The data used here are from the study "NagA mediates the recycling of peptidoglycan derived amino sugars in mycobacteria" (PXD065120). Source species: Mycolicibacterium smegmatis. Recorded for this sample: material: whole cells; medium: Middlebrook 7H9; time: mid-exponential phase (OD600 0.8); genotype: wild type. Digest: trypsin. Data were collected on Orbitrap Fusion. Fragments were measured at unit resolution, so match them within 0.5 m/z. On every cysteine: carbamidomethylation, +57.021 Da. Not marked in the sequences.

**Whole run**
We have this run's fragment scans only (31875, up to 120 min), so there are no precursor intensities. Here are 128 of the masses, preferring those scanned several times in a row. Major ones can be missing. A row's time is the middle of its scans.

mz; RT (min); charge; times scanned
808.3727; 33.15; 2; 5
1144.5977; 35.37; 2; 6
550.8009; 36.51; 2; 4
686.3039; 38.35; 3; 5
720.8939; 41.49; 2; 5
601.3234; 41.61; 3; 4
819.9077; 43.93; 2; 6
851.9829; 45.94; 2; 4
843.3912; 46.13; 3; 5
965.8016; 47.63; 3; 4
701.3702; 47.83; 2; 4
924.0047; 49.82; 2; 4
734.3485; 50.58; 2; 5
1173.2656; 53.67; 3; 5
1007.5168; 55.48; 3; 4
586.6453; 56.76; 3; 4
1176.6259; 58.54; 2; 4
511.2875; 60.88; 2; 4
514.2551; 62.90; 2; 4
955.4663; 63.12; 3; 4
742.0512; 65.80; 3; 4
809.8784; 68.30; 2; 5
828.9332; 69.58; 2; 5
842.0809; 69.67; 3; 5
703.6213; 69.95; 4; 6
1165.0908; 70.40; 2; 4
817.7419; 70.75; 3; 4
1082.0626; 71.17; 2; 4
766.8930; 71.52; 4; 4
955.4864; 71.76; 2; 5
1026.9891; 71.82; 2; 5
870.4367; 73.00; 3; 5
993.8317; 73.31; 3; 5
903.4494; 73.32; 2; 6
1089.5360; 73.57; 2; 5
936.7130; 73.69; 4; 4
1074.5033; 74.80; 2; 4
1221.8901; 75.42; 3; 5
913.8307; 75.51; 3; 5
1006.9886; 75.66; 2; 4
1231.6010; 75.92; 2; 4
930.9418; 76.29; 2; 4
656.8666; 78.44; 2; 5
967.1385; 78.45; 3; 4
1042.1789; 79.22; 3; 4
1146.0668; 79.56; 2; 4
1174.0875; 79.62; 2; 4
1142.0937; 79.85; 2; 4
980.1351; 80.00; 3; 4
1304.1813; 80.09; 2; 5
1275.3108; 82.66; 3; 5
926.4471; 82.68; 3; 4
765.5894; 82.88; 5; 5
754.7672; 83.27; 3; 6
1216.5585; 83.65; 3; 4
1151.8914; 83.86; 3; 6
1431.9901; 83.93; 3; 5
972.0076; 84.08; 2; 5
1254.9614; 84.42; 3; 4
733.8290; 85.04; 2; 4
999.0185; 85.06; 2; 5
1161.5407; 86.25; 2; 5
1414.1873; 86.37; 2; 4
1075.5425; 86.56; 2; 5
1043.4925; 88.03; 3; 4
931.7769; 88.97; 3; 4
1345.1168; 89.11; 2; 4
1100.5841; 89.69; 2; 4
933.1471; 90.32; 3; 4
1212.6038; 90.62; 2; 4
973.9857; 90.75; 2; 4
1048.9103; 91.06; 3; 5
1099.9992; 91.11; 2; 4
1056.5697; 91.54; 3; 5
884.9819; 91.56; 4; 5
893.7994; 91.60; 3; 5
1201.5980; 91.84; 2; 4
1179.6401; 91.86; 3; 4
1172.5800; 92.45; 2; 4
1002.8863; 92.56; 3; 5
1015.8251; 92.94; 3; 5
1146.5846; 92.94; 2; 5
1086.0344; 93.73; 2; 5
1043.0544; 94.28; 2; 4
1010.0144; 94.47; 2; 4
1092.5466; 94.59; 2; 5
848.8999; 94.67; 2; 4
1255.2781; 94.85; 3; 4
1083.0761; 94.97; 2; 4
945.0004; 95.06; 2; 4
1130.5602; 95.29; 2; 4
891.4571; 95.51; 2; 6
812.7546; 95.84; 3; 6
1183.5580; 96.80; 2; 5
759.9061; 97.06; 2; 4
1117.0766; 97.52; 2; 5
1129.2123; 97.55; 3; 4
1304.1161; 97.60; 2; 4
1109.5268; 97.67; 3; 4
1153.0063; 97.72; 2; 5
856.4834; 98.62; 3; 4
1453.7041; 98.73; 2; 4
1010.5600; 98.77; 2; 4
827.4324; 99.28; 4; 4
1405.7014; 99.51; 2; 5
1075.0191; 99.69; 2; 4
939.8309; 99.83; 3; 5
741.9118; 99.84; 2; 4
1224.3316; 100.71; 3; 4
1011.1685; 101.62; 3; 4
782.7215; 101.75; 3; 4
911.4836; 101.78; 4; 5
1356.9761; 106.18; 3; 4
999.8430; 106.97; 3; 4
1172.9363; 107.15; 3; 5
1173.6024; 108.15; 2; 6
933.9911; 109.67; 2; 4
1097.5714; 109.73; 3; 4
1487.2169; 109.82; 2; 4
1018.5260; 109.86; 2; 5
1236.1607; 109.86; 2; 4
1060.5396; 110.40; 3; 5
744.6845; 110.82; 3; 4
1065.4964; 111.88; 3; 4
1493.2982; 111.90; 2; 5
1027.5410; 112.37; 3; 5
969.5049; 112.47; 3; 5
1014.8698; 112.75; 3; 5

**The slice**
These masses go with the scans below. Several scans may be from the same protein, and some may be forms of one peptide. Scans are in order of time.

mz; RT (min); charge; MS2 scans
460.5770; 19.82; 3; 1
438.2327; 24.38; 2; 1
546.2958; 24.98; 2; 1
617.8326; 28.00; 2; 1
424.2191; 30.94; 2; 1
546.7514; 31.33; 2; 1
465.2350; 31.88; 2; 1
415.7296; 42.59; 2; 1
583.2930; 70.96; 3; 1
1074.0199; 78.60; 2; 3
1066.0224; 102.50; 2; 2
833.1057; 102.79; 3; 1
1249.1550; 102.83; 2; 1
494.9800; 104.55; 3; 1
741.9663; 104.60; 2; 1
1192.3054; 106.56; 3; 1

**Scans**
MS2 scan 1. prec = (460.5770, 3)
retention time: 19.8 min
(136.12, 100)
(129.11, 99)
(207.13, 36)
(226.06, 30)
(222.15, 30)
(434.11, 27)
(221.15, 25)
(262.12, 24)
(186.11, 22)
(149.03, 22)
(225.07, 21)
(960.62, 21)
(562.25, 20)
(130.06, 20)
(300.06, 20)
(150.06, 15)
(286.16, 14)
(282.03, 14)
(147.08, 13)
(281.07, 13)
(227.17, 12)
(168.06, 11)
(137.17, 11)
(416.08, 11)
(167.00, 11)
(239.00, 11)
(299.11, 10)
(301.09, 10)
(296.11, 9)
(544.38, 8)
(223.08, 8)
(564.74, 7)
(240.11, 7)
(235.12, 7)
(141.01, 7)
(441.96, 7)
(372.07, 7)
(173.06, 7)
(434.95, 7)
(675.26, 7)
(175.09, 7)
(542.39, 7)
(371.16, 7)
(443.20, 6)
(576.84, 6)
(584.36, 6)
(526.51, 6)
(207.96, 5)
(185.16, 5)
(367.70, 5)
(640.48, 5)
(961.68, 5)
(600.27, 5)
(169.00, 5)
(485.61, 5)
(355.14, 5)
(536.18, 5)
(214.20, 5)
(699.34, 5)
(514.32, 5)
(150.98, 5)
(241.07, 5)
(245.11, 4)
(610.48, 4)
Peptide call: YAGKGEVIKGDDK (confidence 0.99)
Protein: Methanol:N,N-dimethyl-4-nitrosoaniline oxidoreductase (MSMEI_6081, I7GAD7)
Peaks accounted for: y1 (147.08), y2 (262.12), y4 (434.11), y5 (562.25), y6 (675.26), y6+++ (226.06), y9 (960.62), b2 (235.12), b5++ (239.00), y1-H2O (129.11), y2-NH3 (245.11), y4-H2O (416.08), a2 (207.13), imm Y (136.12), y4 iso1 (434.95), y9 iso1 (961.68)

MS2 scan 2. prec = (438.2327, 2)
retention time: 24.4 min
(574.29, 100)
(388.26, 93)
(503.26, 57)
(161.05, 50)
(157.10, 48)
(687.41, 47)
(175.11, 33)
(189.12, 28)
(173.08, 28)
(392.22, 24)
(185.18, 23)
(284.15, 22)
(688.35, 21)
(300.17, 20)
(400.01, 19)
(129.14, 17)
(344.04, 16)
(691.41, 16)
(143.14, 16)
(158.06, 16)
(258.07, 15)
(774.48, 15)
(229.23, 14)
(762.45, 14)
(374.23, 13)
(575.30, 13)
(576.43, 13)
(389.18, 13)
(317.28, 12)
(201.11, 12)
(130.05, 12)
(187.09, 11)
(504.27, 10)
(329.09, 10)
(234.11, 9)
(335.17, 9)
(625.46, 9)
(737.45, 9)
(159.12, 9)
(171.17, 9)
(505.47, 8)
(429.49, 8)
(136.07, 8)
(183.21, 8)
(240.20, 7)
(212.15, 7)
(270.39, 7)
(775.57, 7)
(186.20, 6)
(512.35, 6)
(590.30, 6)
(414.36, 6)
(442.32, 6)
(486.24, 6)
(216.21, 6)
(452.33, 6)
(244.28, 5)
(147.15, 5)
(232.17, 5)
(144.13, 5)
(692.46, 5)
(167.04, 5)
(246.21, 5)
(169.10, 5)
Peptide call: TSLADAAAR (confidence 0.99)
Protein: Uroporphyrinogen decarboxylase (hemE, A0QW23)
Peaks accounted for: y1 (175.11), y2 (246.21), y3 (317.28), y4 (388.26), y5 (503.26), y6 (574.29), y7 (687.41), y8 (774.48), b2 (189.12), y1-H2O (157.10), y3-NH3 (300.17), y5-NH3 (486.24), b2-H2O (171.17), b3-H2O (284.15), a2 (161.05), y4 iso1 (389.18), y5 iso1 (504.27), y6 iso1 (575.30), y7 iso1 (688.35), y8 iso1 (775.57)

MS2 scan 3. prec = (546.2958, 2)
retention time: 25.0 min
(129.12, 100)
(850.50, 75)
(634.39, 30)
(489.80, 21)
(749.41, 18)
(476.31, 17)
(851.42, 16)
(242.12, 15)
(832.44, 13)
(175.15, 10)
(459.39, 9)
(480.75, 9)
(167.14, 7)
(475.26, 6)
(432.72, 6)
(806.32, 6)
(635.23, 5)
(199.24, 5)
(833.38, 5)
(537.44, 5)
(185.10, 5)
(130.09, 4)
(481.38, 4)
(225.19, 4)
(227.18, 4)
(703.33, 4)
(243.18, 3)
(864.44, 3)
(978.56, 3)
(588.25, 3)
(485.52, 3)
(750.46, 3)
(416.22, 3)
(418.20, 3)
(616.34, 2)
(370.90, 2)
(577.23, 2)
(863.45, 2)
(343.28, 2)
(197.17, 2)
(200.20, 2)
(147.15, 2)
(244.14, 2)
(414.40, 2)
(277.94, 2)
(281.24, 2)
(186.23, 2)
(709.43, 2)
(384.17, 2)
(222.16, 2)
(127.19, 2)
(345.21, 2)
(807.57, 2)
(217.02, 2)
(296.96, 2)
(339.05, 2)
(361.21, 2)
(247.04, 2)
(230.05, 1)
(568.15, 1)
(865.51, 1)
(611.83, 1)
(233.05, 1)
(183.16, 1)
Peptide call: IKTDGTPGFR (confidence 0.99)
Protein: Polyphosphate kinase-2-related domain-containing protein (MSMEI_0893, I7FEU6)
Peaks accounted for: y1 (175.15), y4 (476.31), y6 (634.39), y7 (749.41), y8 (850.50), y9 (978.56), y9++ (489.80), b2 (242.12), b3 (343.28), y8-H2O (832.44), y9-H2O++ (480.75), b2-NH3 (225.19), b9++ or y4-NH3 (459.39), precursor-H2O++ (537.44), y6 iso1 (635.23), y7 iso1 (750.46), y8 iso1 (851.42)

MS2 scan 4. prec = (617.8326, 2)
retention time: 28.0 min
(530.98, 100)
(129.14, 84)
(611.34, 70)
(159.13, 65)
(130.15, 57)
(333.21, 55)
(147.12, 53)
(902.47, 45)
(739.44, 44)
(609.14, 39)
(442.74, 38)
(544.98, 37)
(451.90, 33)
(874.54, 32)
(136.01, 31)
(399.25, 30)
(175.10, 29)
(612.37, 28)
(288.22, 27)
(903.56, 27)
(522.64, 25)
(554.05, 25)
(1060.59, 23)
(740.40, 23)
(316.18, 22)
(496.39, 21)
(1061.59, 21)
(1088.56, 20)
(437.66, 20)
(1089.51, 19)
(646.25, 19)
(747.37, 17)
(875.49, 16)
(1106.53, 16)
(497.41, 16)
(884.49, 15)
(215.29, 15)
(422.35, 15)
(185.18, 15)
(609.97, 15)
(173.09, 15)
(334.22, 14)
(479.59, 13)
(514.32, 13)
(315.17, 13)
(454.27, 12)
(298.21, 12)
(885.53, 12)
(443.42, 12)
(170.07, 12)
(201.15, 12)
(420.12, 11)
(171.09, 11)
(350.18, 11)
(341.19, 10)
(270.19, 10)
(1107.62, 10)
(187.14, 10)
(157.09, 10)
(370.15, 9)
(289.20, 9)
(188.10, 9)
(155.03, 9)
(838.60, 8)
Peptide call: LERPDKYWK (confidence 0.99)
Protein: Polyphosphate kinase-2-related domain-containing protein (MSMEI_0893, I7FEU6)
Peaks accounted for: y1 (147.12), y2 (333.21), y5 (739.44), b3 (399.25), b5 (611.34), b7 (902.47), b7++ (451.90), b8 (1088.56), b8++ (544.98), y1-H2O (129.14), y2-H2O (315.17), y2-NH3 (316.18), b7-H2O (884.49), a8 (1060.59), b4 or y3 (496.39), precursor-H2O++ (609.14), imm Y (136.01), imm W (159.13), b5 iso1 (612.37), y5 iso1 (740.40), b7 iso1 (903.56)

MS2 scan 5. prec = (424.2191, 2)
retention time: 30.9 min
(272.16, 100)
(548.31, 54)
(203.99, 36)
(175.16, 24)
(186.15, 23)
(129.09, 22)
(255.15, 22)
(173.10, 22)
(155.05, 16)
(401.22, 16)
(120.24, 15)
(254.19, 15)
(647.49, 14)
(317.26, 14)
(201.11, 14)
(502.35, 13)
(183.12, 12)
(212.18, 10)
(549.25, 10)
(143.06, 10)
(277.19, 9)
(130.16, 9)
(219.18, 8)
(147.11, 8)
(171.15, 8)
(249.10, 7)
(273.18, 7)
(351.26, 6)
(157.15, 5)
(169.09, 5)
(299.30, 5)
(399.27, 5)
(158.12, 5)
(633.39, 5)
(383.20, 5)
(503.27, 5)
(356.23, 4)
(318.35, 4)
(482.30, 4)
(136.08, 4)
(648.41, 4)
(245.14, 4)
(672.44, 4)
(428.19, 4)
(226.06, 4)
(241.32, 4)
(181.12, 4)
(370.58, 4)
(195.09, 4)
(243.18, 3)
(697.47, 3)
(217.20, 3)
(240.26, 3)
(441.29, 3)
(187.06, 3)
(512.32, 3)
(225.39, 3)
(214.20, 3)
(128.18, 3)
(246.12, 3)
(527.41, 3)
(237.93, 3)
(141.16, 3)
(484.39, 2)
Peptide call: EAVFEPR (confidence 0.99)
Protein: Methanol:N,N-dimethyl-4-nitrosoaniline oxidoreductase (MSMEI_6081, I7GAD7)
Peaks accounted for: y1 (175.16), y3 (401.22), y4 (548.31), y5 (647.49), b2 (201.11), y1-H2O (157.15), y2-H2O (254.19), y2-NH3 (255.15), y3-H2O (383.20), b2-H2O (183.12), a2 (173.10), y2 or a3 (272.16), imm F (120.24), y4 iso1 (549.25), y5 iso1 (648.41)

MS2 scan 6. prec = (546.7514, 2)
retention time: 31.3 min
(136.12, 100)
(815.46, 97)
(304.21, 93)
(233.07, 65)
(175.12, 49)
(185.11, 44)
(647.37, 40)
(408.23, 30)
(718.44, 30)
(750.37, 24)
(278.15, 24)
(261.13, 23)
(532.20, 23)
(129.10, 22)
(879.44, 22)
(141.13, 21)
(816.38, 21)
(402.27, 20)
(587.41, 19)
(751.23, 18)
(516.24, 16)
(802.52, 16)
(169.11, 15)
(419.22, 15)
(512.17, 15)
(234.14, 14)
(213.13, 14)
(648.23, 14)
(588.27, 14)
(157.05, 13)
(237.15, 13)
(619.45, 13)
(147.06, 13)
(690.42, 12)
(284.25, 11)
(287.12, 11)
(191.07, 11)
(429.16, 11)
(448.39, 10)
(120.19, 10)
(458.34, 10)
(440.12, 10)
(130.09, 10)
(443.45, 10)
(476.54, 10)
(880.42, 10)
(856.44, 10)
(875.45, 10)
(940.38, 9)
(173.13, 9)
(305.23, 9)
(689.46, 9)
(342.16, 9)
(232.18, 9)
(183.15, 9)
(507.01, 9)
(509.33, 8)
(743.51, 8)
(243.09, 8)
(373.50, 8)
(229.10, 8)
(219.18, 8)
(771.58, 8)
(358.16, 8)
Peptide call: YNPADIDER (confidence 0.99)
Protein: Polyphosphate kinase-2-related domain-containing protein (MSMEI_0893, I7FEU6)
Peaks accounted for: y1 (175.12), y2 (304.21), y3 (419.22), y4 (532.20), y5 (647.37), y6 (718.44), y7 (815.46), y7++ (408.23), b2 (278.15), b2-NH3 (261.13), b3-NH3 (358.16), b7-H2O (771.58), y5 iso1 (648.23), y7 iso1 (816.38)

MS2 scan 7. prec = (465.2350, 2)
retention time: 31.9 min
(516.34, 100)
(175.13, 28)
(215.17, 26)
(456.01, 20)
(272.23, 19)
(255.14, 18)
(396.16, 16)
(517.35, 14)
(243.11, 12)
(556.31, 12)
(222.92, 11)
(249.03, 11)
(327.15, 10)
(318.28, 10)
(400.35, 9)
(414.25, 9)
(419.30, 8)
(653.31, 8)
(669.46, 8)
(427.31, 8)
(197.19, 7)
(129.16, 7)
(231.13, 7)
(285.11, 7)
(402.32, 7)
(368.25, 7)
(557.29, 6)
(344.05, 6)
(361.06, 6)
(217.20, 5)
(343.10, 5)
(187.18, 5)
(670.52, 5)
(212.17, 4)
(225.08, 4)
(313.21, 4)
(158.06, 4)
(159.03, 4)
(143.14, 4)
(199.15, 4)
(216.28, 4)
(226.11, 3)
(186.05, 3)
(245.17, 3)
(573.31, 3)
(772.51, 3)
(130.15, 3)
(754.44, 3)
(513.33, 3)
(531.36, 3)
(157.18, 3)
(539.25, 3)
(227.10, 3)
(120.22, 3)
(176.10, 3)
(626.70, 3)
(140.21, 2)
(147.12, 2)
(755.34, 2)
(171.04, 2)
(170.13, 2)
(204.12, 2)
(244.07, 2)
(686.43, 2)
Peptide call: EFHPFPR (confidence 0.99)
Protein: Methanol:N,N-dimethyl-4-nitrosoaniline oxidoreductase (MSMEI_6081, I7GAD7)
Peaks accounted for: y1 (175.13), y2 (272.23), y3 (419.30), y4 (516.34), y5 (653.31), y5++ (327.15), b3 (414.25), y1-H2O (157.18), y2-NH3 (255.14), b3-H2O (396.16), a2 (249.03), imm F (120.22), y4 iso1 (517.35)

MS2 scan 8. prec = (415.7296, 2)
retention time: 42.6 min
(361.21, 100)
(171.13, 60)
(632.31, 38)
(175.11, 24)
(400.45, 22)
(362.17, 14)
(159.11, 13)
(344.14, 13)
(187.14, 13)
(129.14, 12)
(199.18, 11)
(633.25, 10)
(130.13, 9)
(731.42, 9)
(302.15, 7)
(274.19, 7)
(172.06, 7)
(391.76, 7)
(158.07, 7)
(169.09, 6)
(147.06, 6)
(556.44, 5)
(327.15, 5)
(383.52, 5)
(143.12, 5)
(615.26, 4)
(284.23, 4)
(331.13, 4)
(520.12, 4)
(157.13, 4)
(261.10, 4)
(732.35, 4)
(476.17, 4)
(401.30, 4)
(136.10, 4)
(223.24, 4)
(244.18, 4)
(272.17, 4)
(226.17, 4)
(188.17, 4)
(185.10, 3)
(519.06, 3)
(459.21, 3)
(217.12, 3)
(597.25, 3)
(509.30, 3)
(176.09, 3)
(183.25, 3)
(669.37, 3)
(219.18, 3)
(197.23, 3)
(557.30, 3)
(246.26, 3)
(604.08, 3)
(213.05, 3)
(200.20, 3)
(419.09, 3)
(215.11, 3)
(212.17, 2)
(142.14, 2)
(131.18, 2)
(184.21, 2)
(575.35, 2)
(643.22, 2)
Peptide call: VVGVDWR (confidence 0.99)
Protein: Uroporphyrinogen decarboxylase (hemE, A0QW23)
Peaks accounted for: y1 (175.11), y2 (361.21), y3 (476.17), y4 (575.35), y5 (632.31), y6 (731.42), b2 (199.18), y1-H2O (157.13), y1-NH3 (158.07), y2-NH3 (344.14), y3-NH3 (459.21), y5-NH3 (615.26), a2 (171.13), imm W (159.11), y2 iso1 (362.17), y5 iso1 (633.25), y6 iso1 (732.35)

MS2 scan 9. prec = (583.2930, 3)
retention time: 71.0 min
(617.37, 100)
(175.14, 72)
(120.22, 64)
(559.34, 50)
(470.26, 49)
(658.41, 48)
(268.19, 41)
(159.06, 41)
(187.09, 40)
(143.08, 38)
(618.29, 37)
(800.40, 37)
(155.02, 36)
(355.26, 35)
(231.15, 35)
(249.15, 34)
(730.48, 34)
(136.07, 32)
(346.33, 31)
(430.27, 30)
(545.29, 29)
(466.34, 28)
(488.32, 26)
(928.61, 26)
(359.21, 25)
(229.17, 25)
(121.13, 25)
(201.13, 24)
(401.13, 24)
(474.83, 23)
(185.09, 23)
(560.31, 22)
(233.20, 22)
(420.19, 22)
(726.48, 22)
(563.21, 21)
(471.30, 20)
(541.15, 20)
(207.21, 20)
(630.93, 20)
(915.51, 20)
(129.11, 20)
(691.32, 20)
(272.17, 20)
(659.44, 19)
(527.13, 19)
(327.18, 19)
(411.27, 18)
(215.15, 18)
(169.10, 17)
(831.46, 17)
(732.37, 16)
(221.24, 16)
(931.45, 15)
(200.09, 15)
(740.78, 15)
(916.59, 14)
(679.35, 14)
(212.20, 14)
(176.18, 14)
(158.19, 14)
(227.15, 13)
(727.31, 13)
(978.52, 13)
Peptide call: NM(ox)TTVQAADAAVEAAIR (confidence 0.99)
Protein: Methanol:N,N-dimethyl-4-nitrosoaniline oxidoreductase (MSMEI_6081, I7GAD7)
Peaks accounted for: y1 (175.14), y3 (359.21), y4 (430.27), y5 (559.34), y6 (658.41), y8 (800.40), y9 (915.51), b5 (563.21), b6 (691.32), b9++ (474.83), b5-H2O (545.29), y5 iso1 (560.31), y6 iso1 (659.44), y9 iso1 (916.59)

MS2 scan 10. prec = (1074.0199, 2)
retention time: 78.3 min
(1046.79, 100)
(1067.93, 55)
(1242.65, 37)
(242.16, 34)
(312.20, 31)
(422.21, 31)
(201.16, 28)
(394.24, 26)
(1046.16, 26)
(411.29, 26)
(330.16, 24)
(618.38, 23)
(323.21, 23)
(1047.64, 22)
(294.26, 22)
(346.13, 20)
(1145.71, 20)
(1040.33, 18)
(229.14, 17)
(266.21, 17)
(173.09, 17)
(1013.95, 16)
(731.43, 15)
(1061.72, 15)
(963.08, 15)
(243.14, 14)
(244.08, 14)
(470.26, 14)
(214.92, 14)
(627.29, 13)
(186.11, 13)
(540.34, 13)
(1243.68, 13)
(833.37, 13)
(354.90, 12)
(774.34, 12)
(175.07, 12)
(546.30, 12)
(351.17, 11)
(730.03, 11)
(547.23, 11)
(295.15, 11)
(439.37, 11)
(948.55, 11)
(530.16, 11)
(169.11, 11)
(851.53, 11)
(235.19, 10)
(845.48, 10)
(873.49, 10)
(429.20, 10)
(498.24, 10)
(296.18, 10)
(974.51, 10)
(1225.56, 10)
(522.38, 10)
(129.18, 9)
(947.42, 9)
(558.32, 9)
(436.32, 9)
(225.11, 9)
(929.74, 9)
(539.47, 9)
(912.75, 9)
Peptide call: EVTVESM(ox)IPVVNHAINESY (confidence 0.99)
Protein: Methanol:N,N-dimethyl-4-nitrosoaniline oxidoreductase (MSMEI_6081, I7GAD7)
Peaks accounted for: y7 (833.37), y8 (947.42), y9 (1046.79), y10 (1145.71), y11 (1242.65), b2 (229.14), b3 (330.16), b4 (429.20), b5 (558.32), y11-NH3 (1225.56), b3-H2O (312.20), b4-H2O (411.29), b5-H2O (540.34), b6-H2O (627.29), b7-H2O (774.34), a2 (201.16), y9 iso1 (1047.64), y11 iso1 (1243.68)

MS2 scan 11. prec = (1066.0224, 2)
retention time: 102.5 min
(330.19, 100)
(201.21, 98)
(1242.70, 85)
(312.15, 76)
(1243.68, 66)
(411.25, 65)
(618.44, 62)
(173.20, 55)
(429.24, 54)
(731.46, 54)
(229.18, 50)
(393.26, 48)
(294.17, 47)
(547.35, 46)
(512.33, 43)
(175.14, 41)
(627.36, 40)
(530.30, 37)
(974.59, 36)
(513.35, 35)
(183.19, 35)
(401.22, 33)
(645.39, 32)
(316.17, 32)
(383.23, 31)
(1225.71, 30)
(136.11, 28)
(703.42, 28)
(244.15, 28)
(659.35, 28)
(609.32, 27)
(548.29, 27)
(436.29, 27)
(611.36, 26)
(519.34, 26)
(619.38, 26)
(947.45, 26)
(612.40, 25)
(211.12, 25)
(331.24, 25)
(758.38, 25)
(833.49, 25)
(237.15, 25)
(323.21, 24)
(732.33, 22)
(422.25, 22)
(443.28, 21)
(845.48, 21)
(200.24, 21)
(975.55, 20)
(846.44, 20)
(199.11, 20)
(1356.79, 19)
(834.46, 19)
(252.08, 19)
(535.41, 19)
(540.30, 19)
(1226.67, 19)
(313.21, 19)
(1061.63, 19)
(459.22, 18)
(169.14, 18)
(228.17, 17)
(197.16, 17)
Relative to scan 10, this peptide measures about 15.99 Da lighter. The peaks in common include scan 10's b2, b3, b4, y7, y8 and y11.
Peptide call: EVTVESMIPVVNHAINESY (confidence 0.99)
Protein: Methanol:N,N-dimethyl-4-nitrosoaniline oxidoreductase (MSMEI_6081, I7GAD7)
Peaks accounted for: y4 (512.33), y7 (833.49), y8 (947.45), y11 (1242.70), b2 (229.18), b3 (330.19), b4 (429.24), b6 (645.39), b2-H2O (211.12), b3-H2O (312.15), b4-H2O (411.25), b5-H2O (540.30), b6-H2O (627.36), b7-H2O (758.38), a2 (201.21), a5 (530.30), imm Y (136.11), y11 iso1 (1243.68)

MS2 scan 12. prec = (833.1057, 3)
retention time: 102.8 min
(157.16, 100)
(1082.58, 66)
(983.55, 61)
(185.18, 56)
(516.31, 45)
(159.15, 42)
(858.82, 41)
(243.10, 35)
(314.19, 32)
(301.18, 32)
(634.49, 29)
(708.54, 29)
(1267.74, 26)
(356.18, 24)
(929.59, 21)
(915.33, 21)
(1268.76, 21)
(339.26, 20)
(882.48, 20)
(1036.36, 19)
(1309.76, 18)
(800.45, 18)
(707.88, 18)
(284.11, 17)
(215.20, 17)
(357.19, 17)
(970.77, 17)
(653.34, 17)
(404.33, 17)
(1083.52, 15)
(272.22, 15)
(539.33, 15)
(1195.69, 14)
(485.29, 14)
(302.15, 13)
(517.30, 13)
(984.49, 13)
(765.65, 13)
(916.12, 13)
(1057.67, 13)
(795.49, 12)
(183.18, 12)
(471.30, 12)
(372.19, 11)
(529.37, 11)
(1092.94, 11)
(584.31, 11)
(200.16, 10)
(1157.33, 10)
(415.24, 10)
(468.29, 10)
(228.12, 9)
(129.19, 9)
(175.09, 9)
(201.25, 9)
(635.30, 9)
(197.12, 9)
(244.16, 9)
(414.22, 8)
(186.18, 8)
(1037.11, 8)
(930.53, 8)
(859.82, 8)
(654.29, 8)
Relative to scan 7, this peptide measures about 1567.84 Da heavier. The peaks in common include scan 7's y1, y2, y4 and y5.
Peptide call: AIELNQIWDFPIKEFHPFPR (confidence 0.99)
Protein: Methanol:N,N-dimethyl-4-nitrosoaniline oxidoreductase (MSMEI_6081, I7GAD7)
Peaks accounted for: y1 (175.09), y2 (272.22), y4 (516.31), y5 (653.34), y6 (800.45), y7 (929.59), y8 (1057.67), y8++ (529.37), y10 (1267.74), y10++ (634.49), y11++ (707.88), y12++ (765.65), y13++ (858.82), y14++ (915.33), y16++ (1036.36), y17++ (1092.94), y18++ (1157.33), b2 (185.18), b3 (314.19), a2 or y1-H2O (157.16), imm W (159.15), y4 iso1 (517.30), y5 iso1 (654.29), y7 iso1 (930.53), y10 iso1 (1268.76)

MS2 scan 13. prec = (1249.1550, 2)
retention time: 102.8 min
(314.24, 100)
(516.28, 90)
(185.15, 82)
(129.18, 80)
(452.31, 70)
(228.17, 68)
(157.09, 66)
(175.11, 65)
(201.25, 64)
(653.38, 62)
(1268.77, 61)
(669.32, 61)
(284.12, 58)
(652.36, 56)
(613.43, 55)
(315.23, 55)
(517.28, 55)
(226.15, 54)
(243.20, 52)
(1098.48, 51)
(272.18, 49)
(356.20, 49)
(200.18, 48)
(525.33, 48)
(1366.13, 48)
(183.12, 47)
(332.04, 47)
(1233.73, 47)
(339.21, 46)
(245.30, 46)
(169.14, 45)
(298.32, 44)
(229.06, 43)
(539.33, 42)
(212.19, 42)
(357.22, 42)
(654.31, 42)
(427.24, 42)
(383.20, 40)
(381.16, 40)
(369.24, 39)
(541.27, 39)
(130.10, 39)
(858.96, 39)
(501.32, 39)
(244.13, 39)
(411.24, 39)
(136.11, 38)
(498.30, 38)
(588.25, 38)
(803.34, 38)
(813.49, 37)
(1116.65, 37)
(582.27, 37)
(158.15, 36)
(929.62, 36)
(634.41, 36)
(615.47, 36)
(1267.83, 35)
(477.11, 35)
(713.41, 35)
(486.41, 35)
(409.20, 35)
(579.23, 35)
The same neutral mass as scan 12, in a different charge state and at about the same time. The peaks in common include scan 12's b3, y1, y2, y4, y5, y7, y10 and y10++.
Peptide call: AIELNQIWDFPIKEFHPFPR (confidence 0.99)
Protein: Methanol:N,N-dimethyl-4-nitrosoaniline oxidoreductase (MSMEI_6081, I7GAD7)
Peaks accounted for: y1 (175.11), y2 (272.18), y4 (516.28), y5 (653.38), y7 (929.62), y10 (1267.83), y10++ (634.41), b2 (185.15), b3 (314.24), b4 (427.24), b5 (541.27), b6 (669.32), y4-H2O (498.30), b6-NH3 (652.36), a2 or y1-H2O (157.09)

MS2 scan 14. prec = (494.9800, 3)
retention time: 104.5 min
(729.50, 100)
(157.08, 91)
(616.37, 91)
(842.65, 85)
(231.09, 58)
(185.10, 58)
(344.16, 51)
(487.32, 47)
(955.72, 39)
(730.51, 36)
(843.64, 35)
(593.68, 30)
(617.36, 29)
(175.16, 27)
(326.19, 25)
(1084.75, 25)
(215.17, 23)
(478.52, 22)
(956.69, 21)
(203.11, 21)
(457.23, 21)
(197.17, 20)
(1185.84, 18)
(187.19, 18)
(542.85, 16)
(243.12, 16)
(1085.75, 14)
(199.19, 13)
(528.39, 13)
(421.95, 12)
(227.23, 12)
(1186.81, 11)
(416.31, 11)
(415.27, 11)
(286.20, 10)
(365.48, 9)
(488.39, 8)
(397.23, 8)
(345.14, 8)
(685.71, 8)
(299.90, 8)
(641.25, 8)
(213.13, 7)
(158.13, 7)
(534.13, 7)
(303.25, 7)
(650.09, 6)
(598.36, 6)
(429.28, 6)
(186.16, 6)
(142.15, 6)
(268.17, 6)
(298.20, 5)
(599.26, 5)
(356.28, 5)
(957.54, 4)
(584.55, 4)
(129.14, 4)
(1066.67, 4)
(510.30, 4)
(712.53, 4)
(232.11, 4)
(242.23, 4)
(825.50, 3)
Peptide call: LAITELLIEALKR (confidence 0.99)
Protein: Polyphosphate kinase-2-related domain-containing protein (MSMEI_0893, I7FEU6)
Peaks accounted for: y1 (175.16), y2 (303.25), y3 (416.31), y4 (487.32), y5 (616.37), y6 (729.50), y6++ (365.48), y7 (842.65), y7++ (421.95), y8 (955.72), y8++ (478.52), y9 (1084.75), y9++ (542.85), y10 (1185.84), y10++ (593.68), y11++ (650.09), y12++ (685.71), b2 (185.10), b3 (298.20), b5 (528.39), y2-NH3 (286.20), y5-H2O (598.36), y6-NH3 (712.53), y9-H2O (1066.67), y10-H2O++ (584.55), b5-H2O (510.30), a2 or y1-H2O (157.08), y4 iso1 (488.39), y5 iso1 (617.36), y6 iso1 (730.51), y7 iso1 (843.64), y8 iso1 (956.69), y9 iso1 (1085.75), y10 iso1 (1186.81)

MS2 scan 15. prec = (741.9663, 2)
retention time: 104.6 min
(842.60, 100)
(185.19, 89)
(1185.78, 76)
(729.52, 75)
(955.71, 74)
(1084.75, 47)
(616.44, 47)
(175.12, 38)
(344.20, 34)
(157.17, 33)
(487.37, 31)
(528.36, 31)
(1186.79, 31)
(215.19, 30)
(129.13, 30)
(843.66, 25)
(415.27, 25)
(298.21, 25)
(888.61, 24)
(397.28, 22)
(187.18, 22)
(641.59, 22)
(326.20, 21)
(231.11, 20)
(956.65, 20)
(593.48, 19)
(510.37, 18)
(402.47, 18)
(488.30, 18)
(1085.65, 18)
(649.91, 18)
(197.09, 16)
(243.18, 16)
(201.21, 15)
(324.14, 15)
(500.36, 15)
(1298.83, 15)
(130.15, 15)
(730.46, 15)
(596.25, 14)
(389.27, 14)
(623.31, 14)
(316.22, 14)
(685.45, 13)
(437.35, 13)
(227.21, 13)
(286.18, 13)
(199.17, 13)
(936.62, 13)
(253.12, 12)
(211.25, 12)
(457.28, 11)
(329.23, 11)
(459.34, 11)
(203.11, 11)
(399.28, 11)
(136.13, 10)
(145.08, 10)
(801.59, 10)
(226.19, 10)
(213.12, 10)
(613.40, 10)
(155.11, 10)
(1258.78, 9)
Same neutral mass as scan 14, in a different charge state and at about the same time. Recurring here: scan 14's y6, y7, y8, y9, y10, y10++, y11++ and y12++.
Peptide call: LAITELLIEALKR (confidence 0.99)
Protein: Polyphosphate kinase-2-related domain-containing protein (MSMEI_0893, I7FEU6)
Peaks accounted for: y1 (175.12), y4 (487.37), y5 (616.44), y6 (729.52), y7 (842.60), y8 (955.71), y9 (1084.75), y10 (1185.78), y10++ (593.48), y11 (1298.83), y11++ (649.91), y12++ (685.45), b2 (185.19), b3 (298.21), b4 (399.28), b5 (528.36), b5-H2O (510.37), a5 (500.36), a6 (613.40), a2 or y1-H2O (157.17), y6 iso1 (730.46), y7 iso1 (843.66), y8 iso1 (956.65), y9 iso1 (1085.65), y10 iso1 (1186.79)

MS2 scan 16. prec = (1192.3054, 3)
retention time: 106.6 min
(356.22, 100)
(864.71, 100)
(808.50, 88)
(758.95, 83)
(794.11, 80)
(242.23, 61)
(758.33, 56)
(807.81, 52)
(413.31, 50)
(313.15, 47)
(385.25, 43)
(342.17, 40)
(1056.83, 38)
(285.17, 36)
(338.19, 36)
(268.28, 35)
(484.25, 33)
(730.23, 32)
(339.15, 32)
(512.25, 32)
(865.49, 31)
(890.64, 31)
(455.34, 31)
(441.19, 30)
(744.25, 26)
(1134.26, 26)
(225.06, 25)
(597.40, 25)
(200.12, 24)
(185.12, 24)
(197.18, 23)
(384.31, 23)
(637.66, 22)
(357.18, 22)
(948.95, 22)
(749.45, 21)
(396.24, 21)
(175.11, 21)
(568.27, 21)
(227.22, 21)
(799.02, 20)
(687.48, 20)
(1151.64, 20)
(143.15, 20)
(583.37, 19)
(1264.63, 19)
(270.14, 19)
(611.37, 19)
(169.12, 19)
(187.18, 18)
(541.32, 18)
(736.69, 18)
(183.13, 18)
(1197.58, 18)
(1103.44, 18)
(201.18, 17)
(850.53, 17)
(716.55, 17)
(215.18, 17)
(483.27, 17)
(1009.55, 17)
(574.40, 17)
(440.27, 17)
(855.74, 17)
Peptide call: AAVAAGAAGHIFNLGHGVLPATDPGIITDAVELVHSL (confidence 0.99)
Protein: Uroporphyrinogen decarboxylase (hemE, A0QW23)
Peaks accounted for: y3 (356.22), y4 (455.34), y5 (568.27), b2 (143.15), b3 (242.23), b4 (313.15), b5 (384.31), b6 (441.19), b7 (512.25), b8 (583.37), b11 (890.64), b13 (1151.64), b14 (1264.63), b16++ (730.23), b17++ (758.33), b18++ (807.81), b19++ (864.71), b21++ (948.95), b23++ (1056.83), b26+++ (794.11), b18-H2O++ (799.02), b19-H2O++ (855.74), a12 (1009.55), a10 or b17-H2O++ (749.45), y3 iso1 (357.18)

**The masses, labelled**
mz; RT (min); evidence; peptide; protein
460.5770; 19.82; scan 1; YAGKGEVIKGDDK; Methanol:N,N-dimethyl-4-nitrosoaniline oxidoreductase (I7GAD7)
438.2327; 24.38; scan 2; TSLADAAAR; hemE
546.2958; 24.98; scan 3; IKTDGTPGFR; Polyphosphate kinase-2-related domain-containing protein (I7FEU6)
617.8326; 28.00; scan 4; LERPDKYWK; Polyphosphate kinase-2-related domain-containing protein (I7FEU6)
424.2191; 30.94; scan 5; EAVFEPR; Methanol:N,N-dimethyl-4-nitrosoaniline oxidoreductase (I7GAD7)
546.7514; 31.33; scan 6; YNPADIDER; Polyphosphate kinase-2-related domain-containing protein (I7FEU6)
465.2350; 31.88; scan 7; EFHPFPR; Methanol:N,N-dimethyl-4-nitrosoaniline oxidoreductase (I7GAD7)
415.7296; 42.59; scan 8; VVGVDWR; hemE
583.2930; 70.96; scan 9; NM(ox)TTVQAADAAVEAAIR; Methanol:N,N-dimethyl-4-nitrosoaniline oxidoreductase (I7GAD7)
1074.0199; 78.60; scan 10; EVTVESM(ox)IPVVNHAINESY; Methanol:N,N-dimethyl-4-nitrosoaniline oxidoreductase (I7GAD7)
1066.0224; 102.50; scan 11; EVTVESMIPVVNHAINESY; Methanol:N,N-dimethyl-4-nitrosoaniline oxidoreductase (I7GAD7)
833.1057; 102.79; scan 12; AIELNQIWDFPIKEFHPFPR; Methanol:N,N-dimethyl-4-nitrosoaniline oxidoreductase (I7GAD7)
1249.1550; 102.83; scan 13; AIELNQIWDFPIKEFHPFPR; Methanol:N,N-dimethyl-4-nitrosoaniline oxidoreductase (I7GAD7)
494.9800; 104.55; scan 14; LAITELLIEALKR; Polyphosphate kinase-2-related domain-containing protein (I7FEU6)
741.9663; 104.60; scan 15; LAITELLIEALKR; Polyphosphate kinase-2-related domain-containing protein (I7FEU6)
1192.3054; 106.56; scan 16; AAVAAGAAGHIFNLGHGVLPATDPGIITDAVELVHSL; hemE

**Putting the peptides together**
- Scans 1, 5, 7, 9, 10, 11, 12 and 13: 6 peptides of Methanol:N,N-dimethyl-4-nitrosoaniline oxidoreductase (MSMEI_6081, I7GAD7). These scans cover residues 2-21, 243-249, 327-343, 372-384 and 405-423 of its 423 residues.
- Scans 2, 8 and 16: 3 peptides of Uroporphyrinogen decarboxylase (hemE, A0QW23). These scans cover residues 266-281 and 317-353 of its 353 residues.
- Scans 3, 4, 6, 14 and 15: 4 peptides of Polyphosphate kinase-2-related domain-containing protein (MSMEI_0893, I7FEU6). These scans cover residues 40-49, 211-228 and 265-277 of its 299 residues.